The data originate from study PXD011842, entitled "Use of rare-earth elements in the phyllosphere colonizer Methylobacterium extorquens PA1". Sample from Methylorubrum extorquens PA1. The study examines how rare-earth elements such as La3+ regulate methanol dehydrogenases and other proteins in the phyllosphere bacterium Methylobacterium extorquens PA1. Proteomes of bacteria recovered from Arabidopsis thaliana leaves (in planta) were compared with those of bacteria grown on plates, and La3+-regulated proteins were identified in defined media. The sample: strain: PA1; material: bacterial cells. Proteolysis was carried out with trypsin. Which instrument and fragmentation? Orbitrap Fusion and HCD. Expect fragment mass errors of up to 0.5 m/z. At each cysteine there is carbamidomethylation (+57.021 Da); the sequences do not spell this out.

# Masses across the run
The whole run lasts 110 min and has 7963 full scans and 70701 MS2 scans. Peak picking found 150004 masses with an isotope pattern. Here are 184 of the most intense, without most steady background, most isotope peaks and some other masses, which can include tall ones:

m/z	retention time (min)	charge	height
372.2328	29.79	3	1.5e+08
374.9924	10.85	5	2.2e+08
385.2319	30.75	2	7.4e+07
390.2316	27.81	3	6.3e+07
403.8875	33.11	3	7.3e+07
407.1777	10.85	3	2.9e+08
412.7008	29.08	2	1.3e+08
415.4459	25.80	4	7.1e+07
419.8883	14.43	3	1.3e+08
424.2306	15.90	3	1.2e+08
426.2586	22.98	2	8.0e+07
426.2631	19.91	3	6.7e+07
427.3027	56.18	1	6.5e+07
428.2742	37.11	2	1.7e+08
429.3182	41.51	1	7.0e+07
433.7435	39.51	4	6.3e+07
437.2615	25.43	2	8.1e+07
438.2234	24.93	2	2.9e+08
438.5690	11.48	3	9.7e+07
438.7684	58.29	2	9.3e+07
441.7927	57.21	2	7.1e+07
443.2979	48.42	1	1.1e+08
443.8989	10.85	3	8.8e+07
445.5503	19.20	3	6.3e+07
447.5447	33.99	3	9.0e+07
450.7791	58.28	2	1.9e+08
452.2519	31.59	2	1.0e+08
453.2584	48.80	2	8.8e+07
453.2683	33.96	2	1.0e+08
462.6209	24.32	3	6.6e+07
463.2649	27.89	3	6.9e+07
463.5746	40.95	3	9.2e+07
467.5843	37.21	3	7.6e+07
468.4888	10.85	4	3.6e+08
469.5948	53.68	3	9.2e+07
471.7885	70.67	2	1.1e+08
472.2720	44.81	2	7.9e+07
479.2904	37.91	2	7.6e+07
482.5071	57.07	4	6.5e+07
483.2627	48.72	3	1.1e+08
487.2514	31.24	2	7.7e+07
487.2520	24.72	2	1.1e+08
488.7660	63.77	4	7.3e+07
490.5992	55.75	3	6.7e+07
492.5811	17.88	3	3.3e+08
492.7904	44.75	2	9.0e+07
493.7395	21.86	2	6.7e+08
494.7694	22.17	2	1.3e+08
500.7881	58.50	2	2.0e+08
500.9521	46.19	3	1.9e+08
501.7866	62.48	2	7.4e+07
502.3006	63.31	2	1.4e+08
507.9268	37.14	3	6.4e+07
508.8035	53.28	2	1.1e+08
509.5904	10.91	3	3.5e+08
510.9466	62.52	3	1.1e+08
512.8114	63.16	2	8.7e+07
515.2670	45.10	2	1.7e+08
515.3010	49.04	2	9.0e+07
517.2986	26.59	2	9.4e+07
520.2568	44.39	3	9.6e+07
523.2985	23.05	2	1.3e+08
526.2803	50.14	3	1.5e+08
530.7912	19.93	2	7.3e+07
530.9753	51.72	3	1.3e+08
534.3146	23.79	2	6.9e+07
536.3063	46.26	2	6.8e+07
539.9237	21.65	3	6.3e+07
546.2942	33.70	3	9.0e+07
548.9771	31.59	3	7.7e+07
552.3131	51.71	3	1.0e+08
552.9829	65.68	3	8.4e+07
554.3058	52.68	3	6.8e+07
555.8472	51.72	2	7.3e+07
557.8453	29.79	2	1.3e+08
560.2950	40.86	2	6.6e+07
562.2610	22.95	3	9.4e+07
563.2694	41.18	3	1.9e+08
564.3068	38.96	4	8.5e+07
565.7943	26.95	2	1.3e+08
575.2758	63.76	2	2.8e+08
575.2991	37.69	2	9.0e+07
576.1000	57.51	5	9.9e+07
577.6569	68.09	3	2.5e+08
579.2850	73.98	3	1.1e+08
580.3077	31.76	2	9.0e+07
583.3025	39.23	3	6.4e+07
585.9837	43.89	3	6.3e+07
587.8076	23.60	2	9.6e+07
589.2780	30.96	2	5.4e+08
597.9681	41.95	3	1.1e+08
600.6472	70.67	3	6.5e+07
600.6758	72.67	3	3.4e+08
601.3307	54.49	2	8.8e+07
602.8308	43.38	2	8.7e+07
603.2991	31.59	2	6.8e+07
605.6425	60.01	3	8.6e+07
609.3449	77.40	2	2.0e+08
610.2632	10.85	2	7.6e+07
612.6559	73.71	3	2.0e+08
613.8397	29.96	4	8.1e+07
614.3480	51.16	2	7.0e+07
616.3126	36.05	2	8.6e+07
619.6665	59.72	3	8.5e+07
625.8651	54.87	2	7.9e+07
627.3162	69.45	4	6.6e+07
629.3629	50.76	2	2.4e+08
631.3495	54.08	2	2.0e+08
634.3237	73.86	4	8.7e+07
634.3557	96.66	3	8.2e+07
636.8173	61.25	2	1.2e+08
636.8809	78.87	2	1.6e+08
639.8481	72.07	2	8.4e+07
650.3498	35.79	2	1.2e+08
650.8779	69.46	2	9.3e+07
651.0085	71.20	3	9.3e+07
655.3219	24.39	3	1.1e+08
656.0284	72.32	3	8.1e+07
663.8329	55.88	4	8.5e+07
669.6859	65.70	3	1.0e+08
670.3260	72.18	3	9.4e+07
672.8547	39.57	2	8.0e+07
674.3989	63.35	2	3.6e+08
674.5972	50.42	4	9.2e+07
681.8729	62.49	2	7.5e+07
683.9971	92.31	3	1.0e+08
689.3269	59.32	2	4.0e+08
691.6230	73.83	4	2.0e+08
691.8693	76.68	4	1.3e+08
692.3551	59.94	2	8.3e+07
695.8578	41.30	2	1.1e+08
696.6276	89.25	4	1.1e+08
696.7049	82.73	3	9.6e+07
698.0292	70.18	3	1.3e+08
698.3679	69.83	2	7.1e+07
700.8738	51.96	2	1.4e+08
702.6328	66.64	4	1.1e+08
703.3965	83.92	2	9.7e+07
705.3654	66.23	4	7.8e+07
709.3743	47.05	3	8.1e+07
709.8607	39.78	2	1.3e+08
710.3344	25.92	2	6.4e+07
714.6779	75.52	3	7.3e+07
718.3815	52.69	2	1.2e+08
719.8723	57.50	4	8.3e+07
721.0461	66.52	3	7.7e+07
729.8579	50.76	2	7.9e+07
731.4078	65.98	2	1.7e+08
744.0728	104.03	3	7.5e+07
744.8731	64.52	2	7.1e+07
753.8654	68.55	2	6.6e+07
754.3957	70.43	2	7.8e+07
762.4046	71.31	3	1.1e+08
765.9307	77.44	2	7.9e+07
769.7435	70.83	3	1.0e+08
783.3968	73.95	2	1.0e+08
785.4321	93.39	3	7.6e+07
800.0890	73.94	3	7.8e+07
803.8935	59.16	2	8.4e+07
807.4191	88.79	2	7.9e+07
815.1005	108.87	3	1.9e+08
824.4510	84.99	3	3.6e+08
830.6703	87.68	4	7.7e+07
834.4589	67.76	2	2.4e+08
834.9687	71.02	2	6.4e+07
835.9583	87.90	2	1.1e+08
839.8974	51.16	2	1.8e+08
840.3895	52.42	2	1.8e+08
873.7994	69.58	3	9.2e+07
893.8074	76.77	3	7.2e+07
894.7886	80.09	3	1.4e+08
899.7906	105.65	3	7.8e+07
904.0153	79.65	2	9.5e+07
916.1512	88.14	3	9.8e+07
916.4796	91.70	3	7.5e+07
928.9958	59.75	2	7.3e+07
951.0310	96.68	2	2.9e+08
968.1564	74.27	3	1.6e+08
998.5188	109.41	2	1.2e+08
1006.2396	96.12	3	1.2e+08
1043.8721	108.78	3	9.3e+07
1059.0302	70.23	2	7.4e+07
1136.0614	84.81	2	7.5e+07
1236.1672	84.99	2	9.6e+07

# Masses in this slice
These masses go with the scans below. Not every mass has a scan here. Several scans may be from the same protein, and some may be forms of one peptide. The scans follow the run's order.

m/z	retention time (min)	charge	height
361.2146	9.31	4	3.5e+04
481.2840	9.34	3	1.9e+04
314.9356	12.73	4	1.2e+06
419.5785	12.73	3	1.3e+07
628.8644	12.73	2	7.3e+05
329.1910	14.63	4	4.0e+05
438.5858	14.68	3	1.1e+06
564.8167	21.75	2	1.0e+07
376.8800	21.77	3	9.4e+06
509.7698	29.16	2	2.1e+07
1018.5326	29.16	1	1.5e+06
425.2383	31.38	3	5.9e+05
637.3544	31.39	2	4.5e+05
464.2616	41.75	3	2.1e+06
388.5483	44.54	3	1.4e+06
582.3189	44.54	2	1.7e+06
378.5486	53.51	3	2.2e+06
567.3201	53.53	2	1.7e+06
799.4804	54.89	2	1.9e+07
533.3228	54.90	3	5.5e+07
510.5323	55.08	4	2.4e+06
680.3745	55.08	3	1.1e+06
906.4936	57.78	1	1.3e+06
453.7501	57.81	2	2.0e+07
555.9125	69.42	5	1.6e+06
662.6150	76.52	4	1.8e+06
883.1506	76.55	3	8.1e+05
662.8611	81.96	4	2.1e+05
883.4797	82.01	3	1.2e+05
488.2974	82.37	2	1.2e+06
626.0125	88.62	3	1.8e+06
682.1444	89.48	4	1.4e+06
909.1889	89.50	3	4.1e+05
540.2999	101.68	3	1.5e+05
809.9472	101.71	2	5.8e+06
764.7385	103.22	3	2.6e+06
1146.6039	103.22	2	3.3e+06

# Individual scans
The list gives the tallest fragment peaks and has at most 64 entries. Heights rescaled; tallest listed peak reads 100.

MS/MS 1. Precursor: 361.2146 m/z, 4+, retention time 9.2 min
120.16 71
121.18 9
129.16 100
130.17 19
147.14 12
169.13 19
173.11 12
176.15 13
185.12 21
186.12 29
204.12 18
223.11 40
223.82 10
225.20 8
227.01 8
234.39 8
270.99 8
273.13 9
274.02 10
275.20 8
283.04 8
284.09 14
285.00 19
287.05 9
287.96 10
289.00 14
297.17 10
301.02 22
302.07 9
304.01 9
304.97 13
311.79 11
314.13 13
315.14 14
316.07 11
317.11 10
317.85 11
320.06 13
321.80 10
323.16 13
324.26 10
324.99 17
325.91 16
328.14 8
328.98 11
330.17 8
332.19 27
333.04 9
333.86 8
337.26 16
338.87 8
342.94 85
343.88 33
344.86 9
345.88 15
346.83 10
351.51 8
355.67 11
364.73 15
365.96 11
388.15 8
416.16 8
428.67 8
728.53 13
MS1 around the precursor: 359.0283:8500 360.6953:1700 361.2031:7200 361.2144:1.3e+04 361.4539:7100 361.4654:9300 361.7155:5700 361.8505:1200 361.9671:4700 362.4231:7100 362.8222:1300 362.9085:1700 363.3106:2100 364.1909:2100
Assignment: KETGIGKPADLKGK - confident, 99%
Source protein: Putative aliphatic sulfonates-binding protein (KEC54_01430, A0AAX3WFX3, Methylorubrum extorquens)
Peak labels: y1-18 (129.16) | y1 (147.14) | y2-18 (186.12) | y2 (204.12) | y4(2+) (223.11) | y3 (332.19) | y10(3+) (342.94) | y7(2+) (364.73) | a4 (388.15) | b4 (416.16) | y8(2+) (428.67) | y7 (728.53)

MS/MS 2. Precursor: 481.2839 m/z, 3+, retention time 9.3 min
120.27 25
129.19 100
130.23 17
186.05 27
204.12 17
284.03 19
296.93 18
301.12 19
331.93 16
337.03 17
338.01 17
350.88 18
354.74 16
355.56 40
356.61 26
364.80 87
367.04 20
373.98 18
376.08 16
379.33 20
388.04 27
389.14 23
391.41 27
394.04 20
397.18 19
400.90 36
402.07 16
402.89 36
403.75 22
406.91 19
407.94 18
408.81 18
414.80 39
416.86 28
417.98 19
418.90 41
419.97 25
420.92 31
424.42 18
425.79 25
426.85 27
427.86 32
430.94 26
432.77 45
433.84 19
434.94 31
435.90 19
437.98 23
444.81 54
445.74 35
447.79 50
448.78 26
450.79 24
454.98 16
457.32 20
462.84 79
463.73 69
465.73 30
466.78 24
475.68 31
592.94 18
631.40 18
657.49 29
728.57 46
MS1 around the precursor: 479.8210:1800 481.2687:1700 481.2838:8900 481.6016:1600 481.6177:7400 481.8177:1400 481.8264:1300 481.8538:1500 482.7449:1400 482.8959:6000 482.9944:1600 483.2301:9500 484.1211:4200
Same neutral mass as scan 1, at another charge and at about the same time. Recurring here: that scan's y2, y7 and y7(2+).
Assignment: KETGIGKPADLKGK - confident, 98%
Source protein: Putative aliphatic sulfonates-binding protein (KEC54_01430, A0AAX3WFX3, Methylorubrum extorquens)
Peak labels: y1-18 (129.19) | y2 (204.12) | y7(2+) (364.80) | y9(2+) (457.32) | p-18(3+) (475.68) | y12(2+) (592.94) | y6 (631.40) | y13(2+) (657.49) | y7 (728.57)

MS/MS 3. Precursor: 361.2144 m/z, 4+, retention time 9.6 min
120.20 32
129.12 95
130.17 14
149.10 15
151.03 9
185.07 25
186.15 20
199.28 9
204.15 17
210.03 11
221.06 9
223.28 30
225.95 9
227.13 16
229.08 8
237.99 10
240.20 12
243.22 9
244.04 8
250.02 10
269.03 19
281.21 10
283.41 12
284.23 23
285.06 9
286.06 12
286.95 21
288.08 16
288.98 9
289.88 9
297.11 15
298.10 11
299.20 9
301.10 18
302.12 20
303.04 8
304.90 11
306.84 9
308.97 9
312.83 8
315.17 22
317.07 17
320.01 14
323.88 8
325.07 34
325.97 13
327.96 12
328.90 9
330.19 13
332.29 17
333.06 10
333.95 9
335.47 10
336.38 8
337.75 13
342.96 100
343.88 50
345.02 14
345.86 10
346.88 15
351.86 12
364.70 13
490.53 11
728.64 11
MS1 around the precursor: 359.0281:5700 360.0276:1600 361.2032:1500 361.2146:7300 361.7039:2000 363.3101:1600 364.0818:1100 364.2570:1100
The same precursor as scan 1 and at about the same time. Recurring here: that scan's y2, y3, y7(2+) and y10(3+).
Assignment: KETGIGKPADLKGK - probable, 95%
Source protein: Putative aliphatic sulfonates-binding protein (KEC54_01430, A0AAX3WFX3, Methylorubrum extorquens)
Peak labels: y1-18 (129.12) | y2 (204.15) | y3 (332.29) | y10(3+) (342.96) | y7(2+) (364.70)

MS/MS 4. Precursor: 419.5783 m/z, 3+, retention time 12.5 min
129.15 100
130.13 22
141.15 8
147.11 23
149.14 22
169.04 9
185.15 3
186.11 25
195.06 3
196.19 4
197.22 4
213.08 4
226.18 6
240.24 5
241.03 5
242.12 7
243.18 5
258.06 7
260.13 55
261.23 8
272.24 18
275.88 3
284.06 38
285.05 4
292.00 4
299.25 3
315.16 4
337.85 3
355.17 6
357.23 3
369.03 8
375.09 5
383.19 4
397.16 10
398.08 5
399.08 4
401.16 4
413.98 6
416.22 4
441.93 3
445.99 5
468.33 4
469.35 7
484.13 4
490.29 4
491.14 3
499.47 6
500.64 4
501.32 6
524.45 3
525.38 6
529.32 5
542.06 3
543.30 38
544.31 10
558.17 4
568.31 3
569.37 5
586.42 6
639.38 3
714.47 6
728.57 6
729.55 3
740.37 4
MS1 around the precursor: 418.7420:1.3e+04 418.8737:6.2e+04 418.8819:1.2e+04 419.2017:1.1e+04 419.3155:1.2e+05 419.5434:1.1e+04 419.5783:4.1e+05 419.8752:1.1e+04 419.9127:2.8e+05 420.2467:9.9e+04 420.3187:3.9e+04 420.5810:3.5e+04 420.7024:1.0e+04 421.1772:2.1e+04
Against scan 1, this peptide measures about 185.12 Da lighter. Shared peaks include that scan's b4 and y1. Moved by the same mass, divided by the ion's charge: that scan's y7 to 543.30 (y5 here), y7(2+) to 272.24 (y5(2+) here).
Assignment: KETGIGKPADLK - confident, 99%
Source protein: Putative aliphatic sulfonates-binding protein (KEC54_01430, A0AAX3WFX3, Methylorubrum extorquens)
Peak labels: y1-18 (129.15) | y1 (147.11) | b2 (258.06) | y2 (260.13) | y5(2+) (272.24) | b8-18(2+) (397.16) | b4 (416.22) | b5 (529.32) | y5 (543.30) | y5+i (544.31) | b6 (586.42) | b7 (714.47) | y7 (728.57) | y7+i (729.55)

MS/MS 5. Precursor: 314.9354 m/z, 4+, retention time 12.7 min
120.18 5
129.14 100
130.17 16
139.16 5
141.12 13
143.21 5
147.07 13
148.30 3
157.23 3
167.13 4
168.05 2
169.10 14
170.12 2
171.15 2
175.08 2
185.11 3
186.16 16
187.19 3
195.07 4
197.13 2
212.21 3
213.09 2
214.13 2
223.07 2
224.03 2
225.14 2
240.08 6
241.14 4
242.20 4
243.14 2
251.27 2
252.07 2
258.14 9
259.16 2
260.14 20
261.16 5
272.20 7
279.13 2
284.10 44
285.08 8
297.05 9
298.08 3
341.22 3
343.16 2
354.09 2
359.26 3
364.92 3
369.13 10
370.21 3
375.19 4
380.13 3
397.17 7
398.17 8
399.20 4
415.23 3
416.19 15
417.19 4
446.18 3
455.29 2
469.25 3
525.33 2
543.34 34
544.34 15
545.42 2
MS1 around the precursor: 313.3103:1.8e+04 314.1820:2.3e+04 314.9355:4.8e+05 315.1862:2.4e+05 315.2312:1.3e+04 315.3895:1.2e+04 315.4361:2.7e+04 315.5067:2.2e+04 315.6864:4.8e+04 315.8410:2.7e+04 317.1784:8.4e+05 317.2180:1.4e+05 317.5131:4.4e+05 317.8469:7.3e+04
The same neutral mass as scan 4, at another charge and at about the same time. The peaks in common include scan 4's b2, b4, y1, y2 and y5.
Assignment: KETGIGKPADLK - confident, 99%
Source protein: Putative aliphatic sulfonates-binding protein (KEC54_01430, A0AAX3WFX3, Methylorubrum extorquens)
Peak labels: y1-18 (129.14) | y1 (147.07) | b2-18 (240.08) | b2 (258.14) | y2 (260.14) | b3 (359.26) | y3 (375.19) | b4-18 (398.17) | b4 (416.19) | b4+i (417.19) | y4 (446.18) | y5-18 (525.33) | y5 (543.34) | y5+i (544.34)

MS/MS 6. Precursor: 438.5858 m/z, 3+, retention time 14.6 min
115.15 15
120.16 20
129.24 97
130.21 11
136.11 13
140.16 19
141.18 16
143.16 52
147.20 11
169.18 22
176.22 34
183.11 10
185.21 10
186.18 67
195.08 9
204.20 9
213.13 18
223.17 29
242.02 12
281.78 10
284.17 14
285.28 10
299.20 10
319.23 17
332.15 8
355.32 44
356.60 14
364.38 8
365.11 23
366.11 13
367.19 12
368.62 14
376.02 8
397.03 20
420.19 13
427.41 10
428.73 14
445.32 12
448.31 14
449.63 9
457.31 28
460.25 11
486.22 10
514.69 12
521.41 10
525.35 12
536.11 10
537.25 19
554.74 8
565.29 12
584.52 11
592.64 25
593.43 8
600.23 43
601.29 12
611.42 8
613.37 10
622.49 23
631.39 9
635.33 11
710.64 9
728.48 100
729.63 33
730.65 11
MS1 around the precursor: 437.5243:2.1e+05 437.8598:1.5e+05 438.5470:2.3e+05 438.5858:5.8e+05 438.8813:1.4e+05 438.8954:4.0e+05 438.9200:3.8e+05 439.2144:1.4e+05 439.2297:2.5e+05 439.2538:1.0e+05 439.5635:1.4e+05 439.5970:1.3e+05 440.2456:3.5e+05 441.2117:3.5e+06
Against scan 1, the neutral mass is about 128.09 Da lighter. Shared peaks include that scan's y1, y2, y3, y7 and y8(2+).
Assignment: ETGIGKPADLKGK - confident, 99%
Source protein: Putative aliphatic sulfonates-binding protein (KEC54_01430, A0AAX3WFX3, Methylorubrum extorquens)
Peak labels: y1-18 (129.24) | y1 (147.20) | y2-18 (186.18) | y2 (204.20) | b2-18 (213.13) | y3 (332.15) | y8(2+) (428.73) | y4 (445.32) | y9(2+) (457.31) | y6 (631.39) | y7 (728.48) | y7+i (729.63)

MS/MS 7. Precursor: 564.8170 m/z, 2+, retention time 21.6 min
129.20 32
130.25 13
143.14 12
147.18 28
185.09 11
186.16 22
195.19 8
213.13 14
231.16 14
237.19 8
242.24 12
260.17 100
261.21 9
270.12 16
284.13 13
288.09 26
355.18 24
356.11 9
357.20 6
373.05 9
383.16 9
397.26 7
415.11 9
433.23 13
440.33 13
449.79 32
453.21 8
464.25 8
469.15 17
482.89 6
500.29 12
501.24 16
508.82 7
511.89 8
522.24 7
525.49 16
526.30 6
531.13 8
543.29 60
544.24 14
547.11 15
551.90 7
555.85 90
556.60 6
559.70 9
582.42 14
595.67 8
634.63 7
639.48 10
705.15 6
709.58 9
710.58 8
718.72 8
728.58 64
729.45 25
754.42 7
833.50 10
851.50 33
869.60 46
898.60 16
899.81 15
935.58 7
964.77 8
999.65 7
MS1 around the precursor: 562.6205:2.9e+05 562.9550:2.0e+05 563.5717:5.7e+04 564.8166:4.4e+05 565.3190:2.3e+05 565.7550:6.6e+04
Relative to scan 5, this peptide measures about 128.09 Da lighter. Recurring here: that scan's y1 and y5. Shifted by that mass: scan 5's b3 to 231.16 (b2 here), b4 to 288.09 (b3 here).
Assignment: ETGIGKPADLK - confident, 99%
Source protein: Putative aliphatic sulfonates-binding protein (KEC54_01430, A0AAX3WFX3, Methylorubrum extorquens)
Peak labels: y1-18 (129.20) | y1 (147.18) | b2-18 (213.13) | b2 (231.16) | y2-18 (242.24) | y2 or a3 (260.17) | b3-18 (270.12) | b3 (288.09) | b4-18 (383.16) | b5-18 (440.33) | y9(2+) (449.79) | y10(2+) (500.29) | y5 (543.29) | y5+i (544.24) | p-18(2+) (555.85) | y7 (728.58) | y7+i (729.45) | b8 (754.42) | b9-18 (851.50) | b9 (869.60) | y9 (898.60) | y10 (999.65)

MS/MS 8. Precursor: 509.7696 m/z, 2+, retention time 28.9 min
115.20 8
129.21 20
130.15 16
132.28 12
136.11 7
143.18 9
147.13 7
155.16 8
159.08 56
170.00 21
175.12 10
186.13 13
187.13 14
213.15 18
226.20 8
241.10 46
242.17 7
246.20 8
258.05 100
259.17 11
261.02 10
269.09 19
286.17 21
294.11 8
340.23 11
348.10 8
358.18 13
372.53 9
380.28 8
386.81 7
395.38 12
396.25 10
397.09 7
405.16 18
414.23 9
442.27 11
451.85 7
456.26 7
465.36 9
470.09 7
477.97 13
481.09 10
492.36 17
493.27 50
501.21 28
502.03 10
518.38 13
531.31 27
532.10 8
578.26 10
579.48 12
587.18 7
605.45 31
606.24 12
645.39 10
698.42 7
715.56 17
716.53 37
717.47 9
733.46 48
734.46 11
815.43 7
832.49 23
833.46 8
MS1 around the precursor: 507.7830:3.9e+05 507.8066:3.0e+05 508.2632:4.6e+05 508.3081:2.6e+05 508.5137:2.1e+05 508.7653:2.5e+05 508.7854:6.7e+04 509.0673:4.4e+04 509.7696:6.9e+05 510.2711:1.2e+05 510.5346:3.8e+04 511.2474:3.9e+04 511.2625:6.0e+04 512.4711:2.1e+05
Assignment: WVQSLGSNK - confident, 99%
Source protein: Putative aliphatic sulfonates-binding protein (KEC54_01430, A0AAX3WFX3, Methylorubrum extorquens)
Peak labels: y1-18 (129.21) | y1 (147.13) | a2 (258.05) | y2 (261.02) | b2 (286.17) | y3 (348.10) | y4 (405.16) | b3 (414.23) | y5 (518.38) | y6-18 (587.18) | y6 (605.45) | y7 (733.46) | y7+i (734.46) | y8-17 (815.43) | y8 (832.49) | y8+i (833.46)

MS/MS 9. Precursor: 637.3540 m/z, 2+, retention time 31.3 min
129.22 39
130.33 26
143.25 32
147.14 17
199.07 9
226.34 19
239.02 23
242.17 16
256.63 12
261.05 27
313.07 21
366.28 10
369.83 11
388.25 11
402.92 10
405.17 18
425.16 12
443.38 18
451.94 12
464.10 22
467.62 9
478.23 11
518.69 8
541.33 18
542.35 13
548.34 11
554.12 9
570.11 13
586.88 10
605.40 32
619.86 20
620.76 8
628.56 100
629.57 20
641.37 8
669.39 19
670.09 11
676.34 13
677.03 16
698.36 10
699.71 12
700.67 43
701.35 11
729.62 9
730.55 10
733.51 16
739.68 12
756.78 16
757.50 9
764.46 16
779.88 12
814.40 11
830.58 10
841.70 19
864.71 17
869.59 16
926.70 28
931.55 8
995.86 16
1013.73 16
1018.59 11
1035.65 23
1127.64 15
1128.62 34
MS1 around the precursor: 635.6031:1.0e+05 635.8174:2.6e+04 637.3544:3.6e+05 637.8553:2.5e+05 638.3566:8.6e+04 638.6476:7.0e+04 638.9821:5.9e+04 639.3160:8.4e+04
Compared with scan 8, this peptide measures about 255.17 Da heavier. The peaks in common include that scan's y1, y2, y4, y6 and y7. Shifted by that mass: that scan's b2 to 541.33 (b4 here), b3 to 669.39 (b5 here).
Assignment: VRWVQSLGSNK - confident, 99%
Source protein: Putative aliphatic sulfonates-binding protein (KEC54_01430, A0AAX3WFX3, Methylorubrum extorquens)
Peak labels: y1-18 (129.22) | y1 (147.14) | b2-17 (239.02) | y2 (261.05) | y4-17 (388.25) | y4 (405.17) | b3-17 (425.16) | b4 (541.33) | y6 (605.40) | p-18(2+) (628.56) | b5 (669.39) | y7 (733.51) | b7 (869.59) | b8 (926.70) | b9 (1013.73) | y9 (1018.59) | b10 (1127.64)

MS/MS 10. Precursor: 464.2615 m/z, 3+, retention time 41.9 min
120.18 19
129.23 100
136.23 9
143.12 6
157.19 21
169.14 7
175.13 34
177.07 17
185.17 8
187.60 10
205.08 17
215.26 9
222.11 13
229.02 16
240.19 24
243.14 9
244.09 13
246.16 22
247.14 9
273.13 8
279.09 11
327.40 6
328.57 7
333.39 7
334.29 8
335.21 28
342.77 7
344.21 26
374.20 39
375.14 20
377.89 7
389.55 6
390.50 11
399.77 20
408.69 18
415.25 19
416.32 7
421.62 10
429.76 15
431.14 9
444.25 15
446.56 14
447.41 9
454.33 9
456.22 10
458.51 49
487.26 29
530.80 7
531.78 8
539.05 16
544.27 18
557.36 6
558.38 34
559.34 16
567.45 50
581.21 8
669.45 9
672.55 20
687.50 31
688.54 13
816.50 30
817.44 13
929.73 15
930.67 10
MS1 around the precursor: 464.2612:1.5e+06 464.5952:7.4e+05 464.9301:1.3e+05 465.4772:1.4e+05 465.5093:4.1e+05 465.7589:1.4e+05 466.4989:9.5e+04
Assignment: EKGFLEEALKAR - confident, 99%
Source protein: Putative aliphatic sulfonates-binding protein (KEC54_01430, A0AAX3WFX3, Methylorubrum extorquens)
Peak labels: immonium F (120.18) | y1 (175.13) | y3(2+) (187.60) | b2-18 (240.19) | y2 (246.16) | y3 (374.20) | p-18(3+) (458.51) | y4 (487.26) | y9(2+) (539.05) | b5-18 (557.36) | y5 (558.38) | y5+i (559.34) | y10(2+) (567.45) | y6-18 (669.45) | y6 (687.50) | y6+i (688.54) | y7 (816.50) | y7+i (817.44)

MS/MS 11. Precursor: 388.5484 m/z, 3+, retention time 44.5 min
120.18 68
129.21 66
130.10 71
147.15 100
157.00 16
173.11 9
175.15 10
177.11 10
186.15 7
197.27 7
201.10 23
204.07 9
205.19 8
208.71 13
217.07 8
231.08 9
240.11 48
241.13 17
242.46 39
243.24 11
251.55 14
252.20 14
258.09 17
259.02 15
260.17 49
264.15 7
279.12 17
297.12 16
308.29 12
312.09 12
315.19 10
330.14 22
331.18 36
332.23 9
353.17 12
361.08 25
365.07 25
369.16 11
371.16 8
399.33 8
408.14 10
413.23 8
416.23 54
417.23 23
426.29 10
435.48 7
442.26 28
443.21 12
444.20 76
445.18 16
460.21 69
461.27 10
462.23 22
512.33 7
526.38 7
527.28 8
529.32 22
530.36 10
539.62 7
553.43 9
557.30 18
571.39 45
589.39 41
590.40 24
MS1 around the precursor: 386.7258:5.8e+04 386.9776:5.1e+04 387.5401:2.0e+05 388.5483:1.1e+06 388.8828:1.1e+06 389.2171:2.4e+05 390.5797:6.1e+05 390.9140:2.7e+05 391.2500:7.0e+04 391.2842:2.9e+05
Relative to scan 10, this peptide measures about 227.14 Da lighter. Shifted by that mass: scan 10's y3 to 147.15 (y1 here), y4 to 260.17 (y2 here), y5 to 331.18 (y3 here), y6 to 460.21 (y4 here), y7 to 589.39 (y5 here).
Assignment: EKGFLEEALK - confident, 99%
Source protein: Putative aliphatic sulfonates-binding protein (KEC54_01430, A0AAX3WFX3, Methylorubrum extorquens)
Peak labels: immonium F (120.18) | y1 (147.15) | b2-18 (240.11) | b2 (258.09) | y2 (260.17) | b3-18 (297.12) | b3 (315.19) | y3 (331.18) | y4-18 (442.26) | y4 (460.21) | y4+i (461.27) | b4 (462.23) | b5-18 (557.30) | y5 (589.39)

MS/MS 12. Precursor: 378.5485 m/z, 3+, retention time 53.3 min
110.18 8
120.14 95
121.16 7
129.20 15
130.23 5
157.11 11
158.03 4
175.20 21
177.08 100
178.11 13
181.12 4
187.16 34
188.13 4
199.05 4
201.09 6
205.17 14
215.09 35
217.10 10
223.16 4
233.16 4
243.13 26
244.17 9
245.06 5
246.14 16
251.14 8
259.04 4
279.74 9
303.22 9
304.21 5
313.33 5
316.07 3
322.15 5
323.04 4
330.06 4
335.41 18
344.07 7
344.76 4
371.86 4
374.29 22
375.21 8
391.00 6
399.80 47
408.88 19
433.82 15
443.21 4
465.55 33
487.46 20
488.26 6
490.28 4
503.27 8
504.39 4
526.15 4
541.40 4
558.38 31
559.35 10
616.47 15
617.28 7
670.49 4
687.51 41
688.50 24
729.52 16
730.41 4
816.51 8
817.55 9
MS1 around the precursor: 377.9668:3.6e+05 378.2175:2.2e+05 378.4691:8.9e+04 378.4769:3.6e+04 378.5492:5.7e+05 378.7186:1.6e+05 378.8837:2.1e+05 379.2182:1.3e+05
Relative to scan 10, this peptide measures about 257.14 Da lighter. Shared peaks include that scan's y1, y2, y3, y4, y5, y6 and y7.
Assignment: GFLEEALKAR - confident, 99%
Source protein: Putative aliphatic sulfonates-binding protein (KEC54_01430, A0AAX3WFX3, Methylorubrum extorquens)
Peak labels: immonium F (120.14) | y1-18 (157.11) | y1 (175.20) | a2 (177.08) | b2-18 or y5(3+) (187.16) | b2 (205.17) | y2 (246.14) | y5(2+) or b5-18(2+) (279.74) | y6-18(2+) (335.41) | y3 (374.29) | y7-18(2+) (399.80) | y7(2+) (408.88) | y8(2+) (465.55) | y4 (487.46) | y5-17 (541.40) | y5 (558.38) | y5+i (559.35) | y6-17 (670.49) | y6 (687.51) | y6+i (688.50) | y7 (816.51)

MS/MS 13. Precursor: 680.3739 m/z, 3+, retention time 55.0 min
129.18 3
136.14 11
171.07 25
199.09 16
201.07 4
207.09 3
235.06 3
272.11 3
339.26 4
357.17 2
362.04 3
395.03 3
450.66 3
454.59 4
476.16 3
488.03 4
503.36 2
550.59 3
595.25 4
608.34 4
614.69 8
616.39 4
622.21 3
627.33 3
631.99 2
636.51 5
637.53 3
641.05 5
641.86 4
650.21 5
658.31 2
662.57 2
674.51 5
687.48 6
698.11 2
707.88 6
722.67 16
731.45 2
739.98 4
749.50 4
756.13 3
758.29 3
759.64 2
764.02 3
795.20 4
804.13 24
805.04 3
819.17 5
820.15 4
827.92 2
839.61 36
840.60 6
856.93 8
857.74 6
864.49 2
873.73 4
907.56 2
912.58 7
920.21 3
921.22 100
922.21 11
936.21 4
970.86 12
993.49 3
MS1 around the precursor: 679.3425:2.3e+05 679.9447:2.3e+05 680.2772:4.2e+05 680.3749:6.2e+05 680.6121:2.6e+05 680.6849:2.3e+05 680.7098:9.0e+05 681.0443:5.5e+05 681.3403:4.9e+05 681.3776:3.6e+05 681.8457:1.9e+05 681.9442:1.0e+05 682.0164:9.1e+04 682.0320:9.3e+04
Assignment: VVYAYSRPEWTALVTRK - confident, 99%
Source protein: Putative aliphatic sulfonates-binding protein (KEC54_01430, A0AAX3WFX3, Methylorubrum extorquens)
Peak labels: y1-18 (129.18) | immonium Y (136.14) | a2 (171.07) | b2 (199.09) | y8(2+) (488.03) | y4 (503.36) | y15(3+) (614.69) | y5 (616.39) | y6 (687.48) | y12(2+) (722.67) | y13(2+) (804.13) | y14(2+) or b7 (839.61) | y15(2+) (921.22) | y16(2+) (970.86)

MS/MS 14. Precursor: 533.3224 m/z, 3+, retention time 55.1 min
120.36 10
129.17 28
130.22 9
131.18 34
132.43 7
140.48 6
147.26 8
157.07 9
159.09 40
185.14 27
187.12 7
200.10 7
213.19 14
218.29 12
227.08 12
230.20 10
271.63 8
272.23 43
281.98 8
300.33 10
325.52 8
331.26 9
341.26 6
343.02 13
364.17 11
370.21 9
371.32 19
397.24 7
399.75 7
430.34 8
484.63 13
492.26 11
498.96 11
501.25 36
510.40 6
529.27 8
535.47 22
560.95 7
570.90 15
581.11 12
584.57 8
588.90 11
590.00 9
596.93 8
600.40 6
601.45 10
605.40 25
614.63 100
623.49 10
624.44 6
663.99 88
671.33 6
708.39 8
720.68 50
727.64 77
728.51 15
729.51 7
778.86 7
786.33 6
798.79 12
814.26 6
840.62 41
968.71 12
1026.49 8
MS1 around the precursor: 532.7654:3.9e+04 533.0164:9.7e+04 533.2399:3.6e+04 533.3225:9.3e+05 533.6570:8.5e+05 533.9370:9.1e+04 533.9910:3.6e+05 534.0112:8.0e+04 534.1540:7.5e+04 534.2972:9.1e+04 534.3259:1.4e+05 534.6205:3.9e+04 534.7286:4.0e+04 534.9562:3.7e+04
Assignment: SALVSATKLPEAVIAK - confident, 99%
Source protein: a variant or close relative of Putative aliphatic sulfonates-binding protein (KEC54_01430, A0AAX3WFX3, Methylorubrum extorquens)
Peak labels: y1-18 (129.17) | a2 (131.18) | y1 (147.26) | b2 (159.09) | y2 (218.29) | b3 (272.23) | y3 (331.26) | b4 (371.32) | y4 (430.34) | y5 (501.25) | b6 (529.27) | y10(2+) (535.47) | y11(2+) (570.90) | y12-18(2+) (605.40) | y12(2+) (614.63) | y13(2+) (663.99) | y14(2+) (720.68) | y7 (727.64) | y7+i (728.51) | y8 (840.62) | y9 or b10 (968.71)

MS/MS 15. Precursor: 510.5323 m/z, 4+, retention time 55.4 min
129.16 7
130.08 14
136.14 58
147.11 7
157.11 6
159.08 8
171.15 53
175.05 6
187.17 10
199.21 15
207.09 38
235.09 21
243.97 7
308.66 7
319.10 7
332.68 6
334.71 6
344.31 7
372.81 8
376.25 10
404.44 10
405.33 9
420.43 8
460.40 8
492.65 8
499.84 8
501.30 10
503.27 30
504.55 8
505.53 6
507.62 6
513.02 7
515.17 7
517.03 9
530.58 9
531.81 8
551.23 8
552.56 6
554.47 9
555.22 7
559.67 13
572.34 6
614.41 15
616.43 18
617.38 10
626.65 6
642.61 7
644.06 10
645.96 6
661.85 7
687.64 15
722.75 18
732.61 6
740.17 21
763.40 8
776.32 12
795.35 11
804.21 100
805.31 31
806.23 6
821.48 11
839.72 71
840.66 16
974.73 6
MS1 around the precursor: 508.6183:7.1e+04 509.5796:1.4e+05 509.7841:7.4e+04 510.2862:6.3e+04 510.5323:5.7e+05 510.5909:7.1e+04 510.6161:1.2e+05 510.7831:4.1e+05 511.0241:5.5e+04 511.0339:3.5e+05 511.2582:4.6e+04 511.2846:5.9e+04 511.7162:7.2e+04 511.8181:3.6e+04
Same neutral mass as scan 13, in a different charge state and at about the same time. The peaks in common include scan 13's b2, y4, y5, y6, y12(2+) and y13(2+).
Assignment: VVYAYSRPEWTALVTRK - confident, 99%
Source protein: Putative aliphatic sulfonates-binding protein (KEC54_01430, A0AAX3WFX3, Methylorubrum extorquens)
Peak labels: y1-18 (129.16) | immonium Y (136.14) | y1 (147.11) | immonium W (159.08) | a2 (171.15) | b2 (199.21) | y3 (404.44) | b7(2+) (420.43) | y4 (503.27) | y9(2+) (552.56) | y5 (616.43) | b10(2+) (626.65) | y6 (687.64) | y12(2+) (722.75) | y13(2+) (804.21) | b7-18 (821.48) | y14(2+) (839.72) | y8 (974.73)

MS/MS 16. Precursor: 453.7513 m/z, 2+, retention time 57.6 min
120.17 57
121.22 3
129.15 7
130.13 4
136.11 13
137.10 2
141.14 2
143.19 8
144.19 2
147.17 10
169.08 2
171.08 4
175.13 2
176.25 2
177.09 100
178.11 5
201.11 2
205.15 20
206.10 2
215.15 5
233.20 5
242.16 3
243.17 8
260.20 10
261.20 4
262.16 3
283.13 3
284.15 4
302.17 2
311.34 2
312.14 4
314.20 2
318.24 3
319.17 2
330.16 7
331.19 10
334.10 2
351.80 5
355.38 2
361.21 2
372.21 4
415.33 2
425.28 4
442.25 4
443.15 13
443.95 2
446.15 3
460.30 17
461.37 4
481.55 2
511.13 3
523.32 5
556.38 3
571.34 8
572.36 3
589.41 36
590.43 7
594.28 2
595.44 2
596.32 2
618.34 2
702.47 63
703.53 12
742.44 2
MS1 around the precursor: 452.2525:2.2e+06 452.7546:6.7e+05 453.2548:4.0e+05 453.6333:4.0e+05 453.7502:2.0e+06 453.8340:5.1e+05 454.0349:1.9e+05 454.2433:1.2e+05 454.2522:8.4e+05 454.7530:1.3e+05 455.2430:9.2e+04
Compared with scan 12, this peptide measures about 227.14 Da lighter. Recurring here: that scan's b2. Moved by the same mass: that scan's y3 to 147.17 (y1 here), y4 to 260.20 (y2 here), y5 to 331.19 (y3 here), y6 to 460.30 (y4 here), y7 to 589.41 (y5 here).
Assignment: GFLEEALK - confident, 99%
Source protein: Putative aliphatic sulfonates-binding protein (KEC54_01430, A0AAX3WFX3, Methylorubrum extorquens)
Peak labels: immonium F (120.17) | y1-18 (129.15) | y1 (147.17) | a2 (177.09) | b2 (205.15) | y2-17 (243.17) | y2 (260.20) | b3 (318.24) | y3 (331.19) | y7(2+) (425.28) | y4-18 (442.25) | y4 (460.30) | y4+i (461.37) | y5-18 (571.34) | y5 (589.41) | y5+i (590.43) | y6 (702.47) | y6+i (703.53) | b7-18 (742.44)

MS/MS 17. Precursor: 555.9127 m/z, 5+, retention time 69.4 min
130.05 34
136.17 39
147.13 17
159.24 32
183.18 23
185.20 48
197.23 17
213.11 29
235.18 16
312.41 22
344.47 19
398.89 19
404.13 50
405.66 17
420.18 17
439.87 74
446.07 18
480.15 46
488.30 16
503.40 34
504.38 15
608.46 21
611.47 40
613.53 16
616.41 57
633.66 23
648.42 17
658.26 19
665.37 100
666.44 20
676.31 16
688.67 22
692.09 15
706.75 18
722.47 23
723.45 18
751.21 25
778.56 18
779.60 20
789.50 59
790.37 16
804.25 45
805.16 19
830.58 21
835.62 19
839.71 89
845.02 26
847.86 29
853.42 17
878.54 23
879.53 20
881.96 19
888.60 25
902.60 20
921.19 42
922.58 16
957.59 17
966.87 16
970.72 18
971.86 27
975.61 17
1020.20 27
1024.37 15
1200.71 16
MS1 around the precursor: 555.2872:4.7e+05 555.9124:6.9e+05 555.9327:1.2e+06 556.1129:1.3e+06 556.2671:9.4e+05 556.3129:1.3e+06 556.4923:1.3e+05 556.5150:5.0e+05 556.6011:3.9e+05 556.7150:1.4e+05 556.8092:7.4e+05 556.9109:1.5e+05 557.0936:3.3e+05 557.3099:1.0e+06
Against scan 15, this peptide measures about 736.43 Da heavier. Recurring here: that scan's y1, y3, y4, y5, y12(2+), y13(2+) and y14(2+). Moved by the same mass, divided by the ion's charge: scan 15's y9(2+) to 921.19 (y15(2+) here).
Assignment: INGNPIKVVYAYSRPEWTALVTRK - confident, 99%
Source protein: Putative aliphatic sulfonates-binding protein (KEC54_01430, A0AAX3WFX3, Methylorubrum extorquens)
Peak labels: immonium Y (136.17) | y1 (147.13) | immonium W (159.24) | y6(2+) (344.47) | y3 (404.13) | y4 (503.40) | y4+i (504.38) | y5 (616.41) | y12(2+) (722.47) | b14-18(2+) (779.60) | y13(2+) (804.25) | y14(2+) (839.71) | y15(2+) (921.19) | y8-17 (957.59) | y16(2+) (970.72) | y17(2+) (1020.20) | y10 (1200.71)

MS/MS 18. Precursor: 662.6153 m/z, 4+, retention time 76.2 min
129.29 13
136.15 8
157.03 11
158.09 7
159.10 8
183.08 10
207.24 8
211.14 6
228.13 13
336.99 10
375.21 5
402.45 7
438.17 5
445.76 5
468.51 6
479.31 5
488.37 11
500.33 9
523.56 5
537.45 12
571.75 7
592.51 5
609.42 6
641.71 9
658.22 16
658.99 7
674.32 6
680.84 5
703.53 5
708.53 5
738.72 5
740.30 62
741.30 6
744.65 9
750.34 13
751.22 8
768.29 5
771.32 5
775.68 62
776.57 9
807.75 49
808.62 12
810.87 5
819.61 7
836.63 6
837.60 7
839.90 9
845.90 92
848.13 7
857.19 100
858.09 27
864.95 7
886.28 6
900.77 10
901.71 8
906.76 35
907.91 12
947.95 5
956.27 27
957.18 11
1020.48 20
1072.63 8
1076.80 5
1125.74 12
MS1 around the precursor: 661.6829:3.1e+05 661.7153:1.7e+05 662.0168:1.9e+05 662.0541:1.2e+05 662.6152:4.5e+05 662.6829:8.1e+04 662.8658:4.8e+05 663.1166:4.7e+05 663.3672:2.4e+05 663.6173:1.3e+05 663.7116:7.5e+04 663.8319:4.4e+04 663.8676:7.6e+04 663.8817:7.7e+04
Compared with scan 17, this peptide measures about 128.10 Da lighter. Shifted by that mass, divided by the ion's charge: scan 17's y4 to 375.21 (y3 here), y5 to 488.37 (y4 here), y10 to 1072.63 (y9 here), y13(2+) to 740.30 (y12(2+) here), y14(2+) to 775.68 (y13(2+) here).
Assignment: INGNPIKVVYAYSRPEWTALVTR - confident, 99%
Source protein: Putative aliphatic sulfonates-binding protein (KEC54_01430, A0AAX3WFX3, Methylorubrum extorquens)
Peak labels: immonium Y (136.15) | y1-18 (157.03) | immonium W (159.10) | b2-17 (211.14) | b2 (228.13) | y3 (375.21) | y4 (488.37) | b6 (609.42) | y12(2+) (740.30) | y13(2+) (775.68) | y21(3+) (807.75) | b8 (836.63) | y22(3+) (845.90) | y14(2+) (857.19) | y15(2+) (906.76) | y16(2+) (956.27) | y17(2+) (1020.48) | y9 (1072.63) | y18(2+) (1076.80)

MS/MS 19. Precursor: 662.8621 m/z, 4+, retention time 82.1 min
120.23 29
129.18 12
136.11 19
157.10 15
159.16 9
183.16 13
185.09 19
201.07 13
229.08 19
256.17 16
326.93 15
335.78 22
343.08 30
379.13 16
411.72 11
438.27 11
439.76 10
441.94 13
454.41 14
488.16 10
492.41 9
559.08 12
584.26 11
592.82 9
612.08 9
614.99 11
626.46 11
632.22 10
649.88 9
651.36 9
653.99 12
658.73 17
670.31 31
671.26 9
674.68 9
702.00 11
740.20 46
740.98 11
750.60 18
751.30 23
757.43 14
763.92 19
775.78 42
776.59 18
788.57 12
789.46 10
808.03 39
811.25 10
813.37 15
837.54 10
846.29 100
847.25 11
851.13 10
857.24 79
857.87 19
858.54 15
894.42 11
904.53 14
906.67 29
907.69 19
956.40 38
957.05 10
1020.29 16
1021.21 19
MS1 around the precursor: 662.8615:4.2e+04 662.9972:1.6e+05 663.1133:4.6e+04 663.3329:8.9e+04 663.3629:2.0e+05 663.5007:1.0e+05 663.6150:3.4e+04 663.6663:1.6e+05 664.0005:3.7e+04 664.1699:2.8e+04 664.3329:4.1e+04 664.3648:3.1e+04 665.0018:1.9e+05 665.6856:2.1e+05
Relative to scan 18, the neutral mass is about 0.99 Da heavier. The peaks in common include scan 18's y12(2+), y13(2+), y14(2+), y15(2+), y16(2+) and y17(2+).
Assignment: IN[Deamidated]GNPIKVVYAYSRPEWTALVTR - probable, 95%
Source protein: Putative aliphatic sulfonates-binding protein (KEC54_01430, A0AAX3WFX3, Methylorubrum extorquens)
Peak labels: immonium Y (136.11) | y1-18 (157.10) | immonium W (159.16) | b2 (229.08) | y10(2+) (614.99) | y12(2+) (740.20) | y13(2+) (775.78) | b8 or b15(2+) (837.54) | y7 (846.29) | y7+i (847.25) | y14(2+) (857.24) | y15(2+) (906.67) | y16(2+) (956.40) | y17(2+) (1020.29)

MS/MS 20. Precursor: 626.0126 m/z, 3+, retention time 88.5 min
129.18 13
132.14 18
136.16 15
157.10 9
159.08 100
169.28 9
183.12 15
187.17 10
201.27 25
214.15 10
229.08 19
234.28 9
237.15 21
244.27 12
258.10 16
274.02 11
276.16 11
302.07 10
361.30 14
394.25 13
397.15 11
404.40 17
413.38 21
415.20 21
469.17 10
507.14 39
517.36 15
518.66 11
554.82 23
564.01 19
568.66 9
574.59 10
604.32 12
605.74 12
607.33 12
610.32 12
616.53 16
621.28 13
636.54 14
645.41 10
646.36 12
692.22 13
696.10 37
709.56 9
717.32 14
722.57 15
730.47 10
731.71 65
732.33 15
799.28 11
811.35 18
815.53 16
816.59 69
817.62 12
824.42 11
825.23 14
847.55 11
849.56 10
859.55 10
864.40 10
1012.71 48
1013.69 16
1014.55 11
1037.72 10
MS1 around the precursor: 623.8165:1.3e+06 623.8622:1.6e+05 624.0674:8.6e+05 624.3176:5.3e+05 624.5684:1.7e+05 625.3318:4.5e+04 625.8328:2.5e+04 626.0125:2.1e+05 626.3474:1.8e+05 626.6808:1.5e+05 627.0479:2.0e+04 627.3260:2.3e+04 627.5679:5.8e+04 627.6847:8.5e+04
Assignment: LDWATYNPVSLVLKEK - confident, 99%
Source protein: Putative aliphatic sulfonates-binding protein (KEC54_01430, A0AAX3WFX3, Methylorubrum extorquens)
Peak labels: y1-18 (129.18) | immonium Y (136.16) | immonium W (159.08) | a2 (201.27) | b2 (229.08) | y2 (276.16) | y3 (404.40) | b3 (415.20) | y9(2+) (507.14) | y4 (517.36) | y10(2+) (564.01) | b10(2+) (574.59) | y5 (616.53) | y11(2+) (645.41) | y12(2+) (696.10) | y13(2+) (731.71) | b6-18 (732.33) | y7 (816.59) | y7+i (817.62) | y14(2+) (824.42) | b7 (864.40) | y9 (1012.71) | y9+i (1013.69)

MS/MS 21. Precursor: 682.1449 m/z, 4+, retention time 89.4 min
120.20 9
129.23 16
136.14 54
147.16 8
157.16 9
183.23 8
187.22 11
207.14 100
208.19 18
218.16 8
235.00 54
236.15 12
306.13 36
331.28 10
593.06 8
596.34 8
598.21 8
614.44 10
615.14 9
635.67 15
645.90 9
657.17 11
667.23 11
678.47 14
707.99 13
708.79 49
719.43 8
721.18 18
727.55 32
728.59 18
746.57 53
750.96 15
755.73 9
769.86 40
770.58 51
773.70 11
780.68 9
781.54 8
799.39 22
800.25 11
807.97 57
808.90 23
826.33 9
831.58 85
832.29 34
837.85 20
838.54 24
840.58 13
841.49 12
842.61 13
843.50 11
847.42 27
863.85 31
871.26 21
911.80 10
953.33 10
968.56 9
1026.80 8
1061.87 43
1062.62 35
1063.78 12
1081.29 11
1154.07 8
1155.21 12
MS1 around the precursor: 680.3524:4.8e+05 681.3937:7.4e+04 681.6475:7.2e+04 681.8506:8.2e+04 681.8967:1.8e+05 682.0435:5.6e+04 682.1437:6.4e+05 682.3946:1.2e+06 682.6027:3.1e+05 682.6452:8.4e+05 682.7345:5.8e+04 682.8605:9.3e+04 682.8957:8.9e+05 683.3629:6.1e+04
Compared with scan 14, this peptide measures about 1127.61 Da heavier. The peaks in common include that scan's y1, y2, y3, y7, y8 and y12(2+).
Assignment: AYALANPDALKSALVSATKLPEAVIAK - confident, 99%
Source protein: a variant or close relative of Putative aliphatic sulfonates-binding protein (KEC54_01430, A0AAX3WFX3, Methylorubrum extorquens)
Peak labels: immonium Y (136.14) | y1 (147.16) | a2 (207.14) | y2 (218.16) | b2 (235.00) | b3 (306.13) | y3 (331.28) | y12(2+) (614.44) | b20(3+) (667.23) | y7 (727.55) | y7+i (728.59) | y23(3+) (769.86) | y25(3+) (831.58) | y8 (840.58) | y17(2+) (863.85) | y9 (968.56) | y21(2+) (1061.87) | y23(2+) (1154.07)

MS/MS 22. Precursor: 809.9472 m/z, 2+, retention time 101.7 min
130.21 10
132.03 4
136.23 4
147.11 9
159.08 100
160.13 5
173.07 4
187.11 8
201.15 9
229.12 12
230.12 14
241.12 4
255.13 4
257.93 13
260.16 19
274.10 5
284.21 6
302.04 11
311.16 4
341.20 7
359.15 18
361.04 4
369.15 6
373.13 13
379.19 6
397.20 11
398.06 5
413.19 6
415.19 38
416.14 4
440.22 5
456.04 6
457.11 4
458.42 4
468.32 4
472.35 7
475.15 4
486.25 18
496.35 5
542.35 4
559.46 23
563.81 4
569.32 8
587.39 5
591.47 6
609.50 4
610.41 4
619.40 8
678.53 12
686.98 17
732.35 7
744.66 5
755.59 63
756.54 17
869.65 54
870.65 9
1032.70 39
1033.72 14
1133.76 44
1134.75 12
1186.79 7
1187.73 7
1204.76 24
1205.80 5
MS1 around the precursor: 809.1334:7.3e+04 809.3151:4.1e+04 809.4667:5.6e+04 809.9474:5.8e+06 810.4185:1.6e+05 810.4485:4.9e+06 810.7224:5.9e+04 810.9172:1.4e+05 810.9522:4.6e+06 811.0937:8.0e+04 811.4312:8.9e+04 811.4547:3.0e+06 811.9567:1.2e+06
Relative to scan 20, the neutral mass is about 257.14 Da lighter. Shared peaks include scan 20's b2 and b3. Shifted by that mass: that scan's y3 to 147.11 (y1 here), y4 to 260.16 (y2 here), y5 to 359.15 (y3 here), y7 to 559.46 (y5 here), y9 to 755.59 (y7 here).
Assignment: LDWATYNPVSLVLK - confident, 99%
Source protein: Putative aliphatic sulfonates-binding protein (KEC54_01430, A0AAX3WFX3, Methylorubrum extorquens)
Peak labels: y1-17 (130.21) | immonium Y (136.23) | y1 (147.11) | immonium W (159.08) | a2 (201.15) | b2 (229.12) | y2 (260.16) | y3-18 (341.20) | y3 (359.15) | b3-18 (397.20) | b3 (415.19) | b3+i (416.14) | a4 (458.42) | b4-18 (468.32) | y4 (472.35) | b4 (486.25) | y5-17 (542.35) | y5 (559.46) | b5-18 (569.32) | b5 (587.39) | y12-18(2+) (686.98) | b6-18 (732.35) | y7 (755.59) | y7+i (756.54) | y8 (869.65) | y8+i (870.65) | y9 (1032.70) | y9+i (1033.72) | y10 (1133.76) | y10+i (1134.75) | y11-18 (1186.79) | y11-17 (1187.73) | y11 (1204.76) | y11+i (1205.80)

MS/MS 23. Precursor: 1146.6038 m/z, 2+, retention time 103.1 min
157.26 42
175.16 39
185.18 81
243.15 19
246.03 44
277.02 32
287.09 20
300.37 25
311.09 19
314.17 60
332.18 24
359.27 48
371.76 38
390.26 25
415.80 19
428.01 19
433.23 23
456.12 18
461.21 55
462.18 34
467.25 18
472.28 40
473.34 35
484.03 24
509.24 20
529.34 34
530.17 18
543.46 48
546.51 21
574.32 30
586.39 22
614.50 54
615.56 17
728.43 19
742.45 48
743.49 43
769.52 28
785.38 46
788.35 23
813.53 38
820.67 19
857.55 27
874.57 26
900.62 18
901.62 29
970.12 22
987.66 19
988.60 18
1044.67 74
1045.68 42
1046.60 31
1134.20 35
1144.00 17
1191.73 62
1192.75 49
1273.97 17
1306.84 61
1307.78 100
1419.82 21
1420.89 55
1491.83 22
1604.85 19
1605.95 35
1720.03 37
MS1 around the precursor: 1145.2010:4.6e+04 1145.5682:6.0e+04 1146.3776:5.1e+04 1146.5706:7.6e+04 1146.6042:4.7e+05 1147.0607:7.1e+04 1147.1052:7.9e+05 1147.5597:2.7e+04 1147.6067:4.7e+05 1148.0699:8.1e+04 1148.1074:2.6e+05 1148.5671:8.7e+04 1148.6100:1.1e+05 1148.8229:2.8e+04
Assignment: ALEFLNGGAIDFGSSAGAAALLAR - confident, 99%
Source protein: Putative aliphatic sulfonates-binding protein (KEC54_01430, A0AAX3WFX3, Methylorubrum extorquens)
Peak labels: a2 (157.26) | y1 (175.16) | b2 (185.18) | y2 (246.03) | b3 (314.17) | y3 (359.27) | a4 (433.23) | b4 (461.21) | y4 (472.28) | y5 (543.46) | a5 (546.51) | b5 (574.32) | y6 (614.50) | y6+i (615.56) | b7-17 (728.43) | y8 (742.45) | b8-17 (785.38) | y9 (813.53) | y10 (900.62) | y11 (987.66) | y12 (1044.67) | y12+i (1045.68) | y13 (1191.73) | y13+i (1192.75) | y14 (1306.84) | y15 (1419.82) | y18 (1604.85)

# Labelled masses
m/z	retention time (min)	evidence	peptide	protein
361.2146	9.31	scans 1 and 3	KETGIGKPADLKGK	Putative aliphatic sulfonates-binding protein (A0AAX3WFX3)
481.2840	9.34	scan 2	KETGIGKPADLKGK	Putative aliphatic sulfonates-binding protein (A0AAX3WFX3)
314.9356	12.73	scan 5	KETGIGKPADLK	Putative aliphatic sulfonates-binding protein (A0AAX3WFX3)
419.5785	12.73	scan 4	KETGIGKPADLK	Putative aliphatic sulfonates-binding protein (A0AAX3WFX3)
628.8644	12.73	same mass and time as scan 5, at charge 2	KETGIGKPADLK	Putative aliphatic sulfonates-binding protein (A0AAX3WFX3)
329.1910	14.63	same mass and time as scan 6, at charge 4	ETGIGKPADLKGK	Putative aliphatic sulfonates-binding protein (A0AAX3WFX3)
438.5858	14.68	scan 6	ETGIGKPADLKGK	Putative aliphatic sulfonates-binding protein (A0AAX3WFX3)
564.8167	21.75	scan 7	ETGIGKPADLK	Putative aliphatic sulfonates-binding protein (A0AAX3WFX3)
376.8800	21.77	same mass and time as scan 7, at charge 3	ETGIGKPADLK	Putative aliphatic sulfonates-binding protein (A0AAX3WFX3)
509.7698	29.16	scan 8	WVQSLGSNK	Putative aliphatic sulfonates-binding protein (A0AAX3WFX3)
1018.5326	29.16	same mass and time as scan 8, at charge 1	WVQSLGSNK	Putative aliphatic sulfonates-binding protein (A0AAX3WFX3)
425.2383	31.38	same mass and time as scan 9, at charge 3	VRWVQSLGSNK	Putative aliphatic sulfonates-binding protein (A0AAX3WFX3)
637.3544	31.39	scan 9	VRWVQSLGSNK	Putative aliphatic sulfonates-binding protein (A0AAX3WFX3)
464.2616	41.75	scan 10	EKGFLEEALKAR	Putative aliphatic sulfonates-binding protein (A0AAX3WFX3)
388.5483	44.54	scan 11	EKGFLEEALK	Putative aliphatic sulfonates-binding protein (A0AAX3WFX3)
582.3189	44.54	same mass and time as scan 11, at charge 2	EKGFLEEALK	Putative aliphatic sulfonates-binding protein (A0AAX3WFX3)
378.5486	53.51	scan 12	GFLEEALKAR	Putative aliphatic sulfonates-binding protein (A0AAX3WFX3)
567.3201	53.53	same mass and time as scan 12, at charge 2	GFLEEALKAR	Putative aliphatic sulfonates-binding protein (A0AAX3WFX3)
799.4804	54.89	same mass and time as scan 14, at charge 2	SALVSATKLPEAVIAK	a variant or close relative of Putative aliphatic sulfonates-binding protein (A0AAX3WFX3)
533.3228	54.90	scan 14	SALVSATKLPEAVIAK	a variant or close relative of Putative aliphatic sulfonates-binding protein (A0AAX3WFX3)
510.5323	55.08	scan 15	VVYAYSRPEWTALVTRK	Putative aliphatic sulfonates-binding protein (A0AAX3WFX3)
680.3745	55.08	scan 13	VVYAYSRPEWTALVTRK	Putative aliphatic sulfonates-binding protein (A0AAX3WFX3)
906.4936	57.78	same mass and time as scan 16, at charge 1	GFLEEALK	Putative aliphatic sulfonates-binding protein (A0AAX3WFX3)
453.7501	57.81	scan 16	GFLEEALK	Putative aliphatic sulfonates-binding protein (A0AAX3WFX3)
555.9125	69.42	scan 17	INGNPIKVVYAYSRPEWTALVTRK	Putative aliphatic sulfonates-binding protein (A0AAX3WFX3)
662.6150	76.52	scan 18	INGNPIKVVYAYSRPEWTALVTR	Putative aliphatic sulfonates-binding protein (A0AAX3WFX3)
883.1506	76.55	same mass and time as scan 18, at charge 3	INGNPIKVVYAYSRPEWTALVTR	Putative aliphatic sulfonates-binding protein (A0AAX3WFX3)
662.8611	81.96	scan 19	IN[Deamidated]GNPIKVVYAYSRPEWTALVTR	Putative aliphatic sulfonates-binding protein (A0AAX3WFX3)
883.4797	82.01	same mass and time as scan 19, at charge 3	IN[Deamidated]GNPIKVVYAYSRPEWTALVTR	Putative aliphatic sulfonates-binding protein (A0AAX3WFX3)
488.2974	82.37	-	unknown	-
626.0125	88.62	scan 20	LDWATYNPVSLVLKEK	Putative aliphatic sulfonates-binding protein (A0AAX3WFX3)
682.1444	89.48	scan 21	AYALANPDALKSALVSATKLPEAVIAK	a variant or close relative of Putative aliphatic sulfonates-binding protein (A0AAX3WFX3)
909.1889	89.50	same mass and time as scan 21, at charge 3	AYALANPDALKSALVSATKLPEAVIAK	a variant or close relative of Putative aliphatic sulfonates-binding protein (A0AAX3WFX3)
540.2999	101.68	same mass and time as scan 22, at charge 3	LDWATYNPVSLVLK	Putative aliphatic sulfonates-binding protein (A0AAX3WFX3)
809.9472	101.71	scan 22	LDWATYNPVSLVLK	Putative aliphatic sulfonates-binding protein (A0AAX3WFX3)
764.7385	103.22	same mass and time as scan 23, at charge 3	ALEFLNGGAIDFGSSAGAAALLAR	Putative aliphatic sulfonates-binding protein (A0AAX3WFX3)
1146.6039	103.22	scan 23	ALEFLNGGAIDFGSSAGAAALLAR	Putative aliphatic sulfonates-binding protein (A0AAX3WFX3)

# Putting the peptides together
- Scans 1, 2, 3, 4, 5, 6, 7, 8, 9, 10, 11, 12, 13, 14, 15, 16, 17, 18, 19, 20, 21, 22 and 23: 18 peptides of Putative aliphatic sulfonates-binding protein (KEC54_01430, A0AAX3WFX3, Methylorubrum extorquens) or of its close relatives.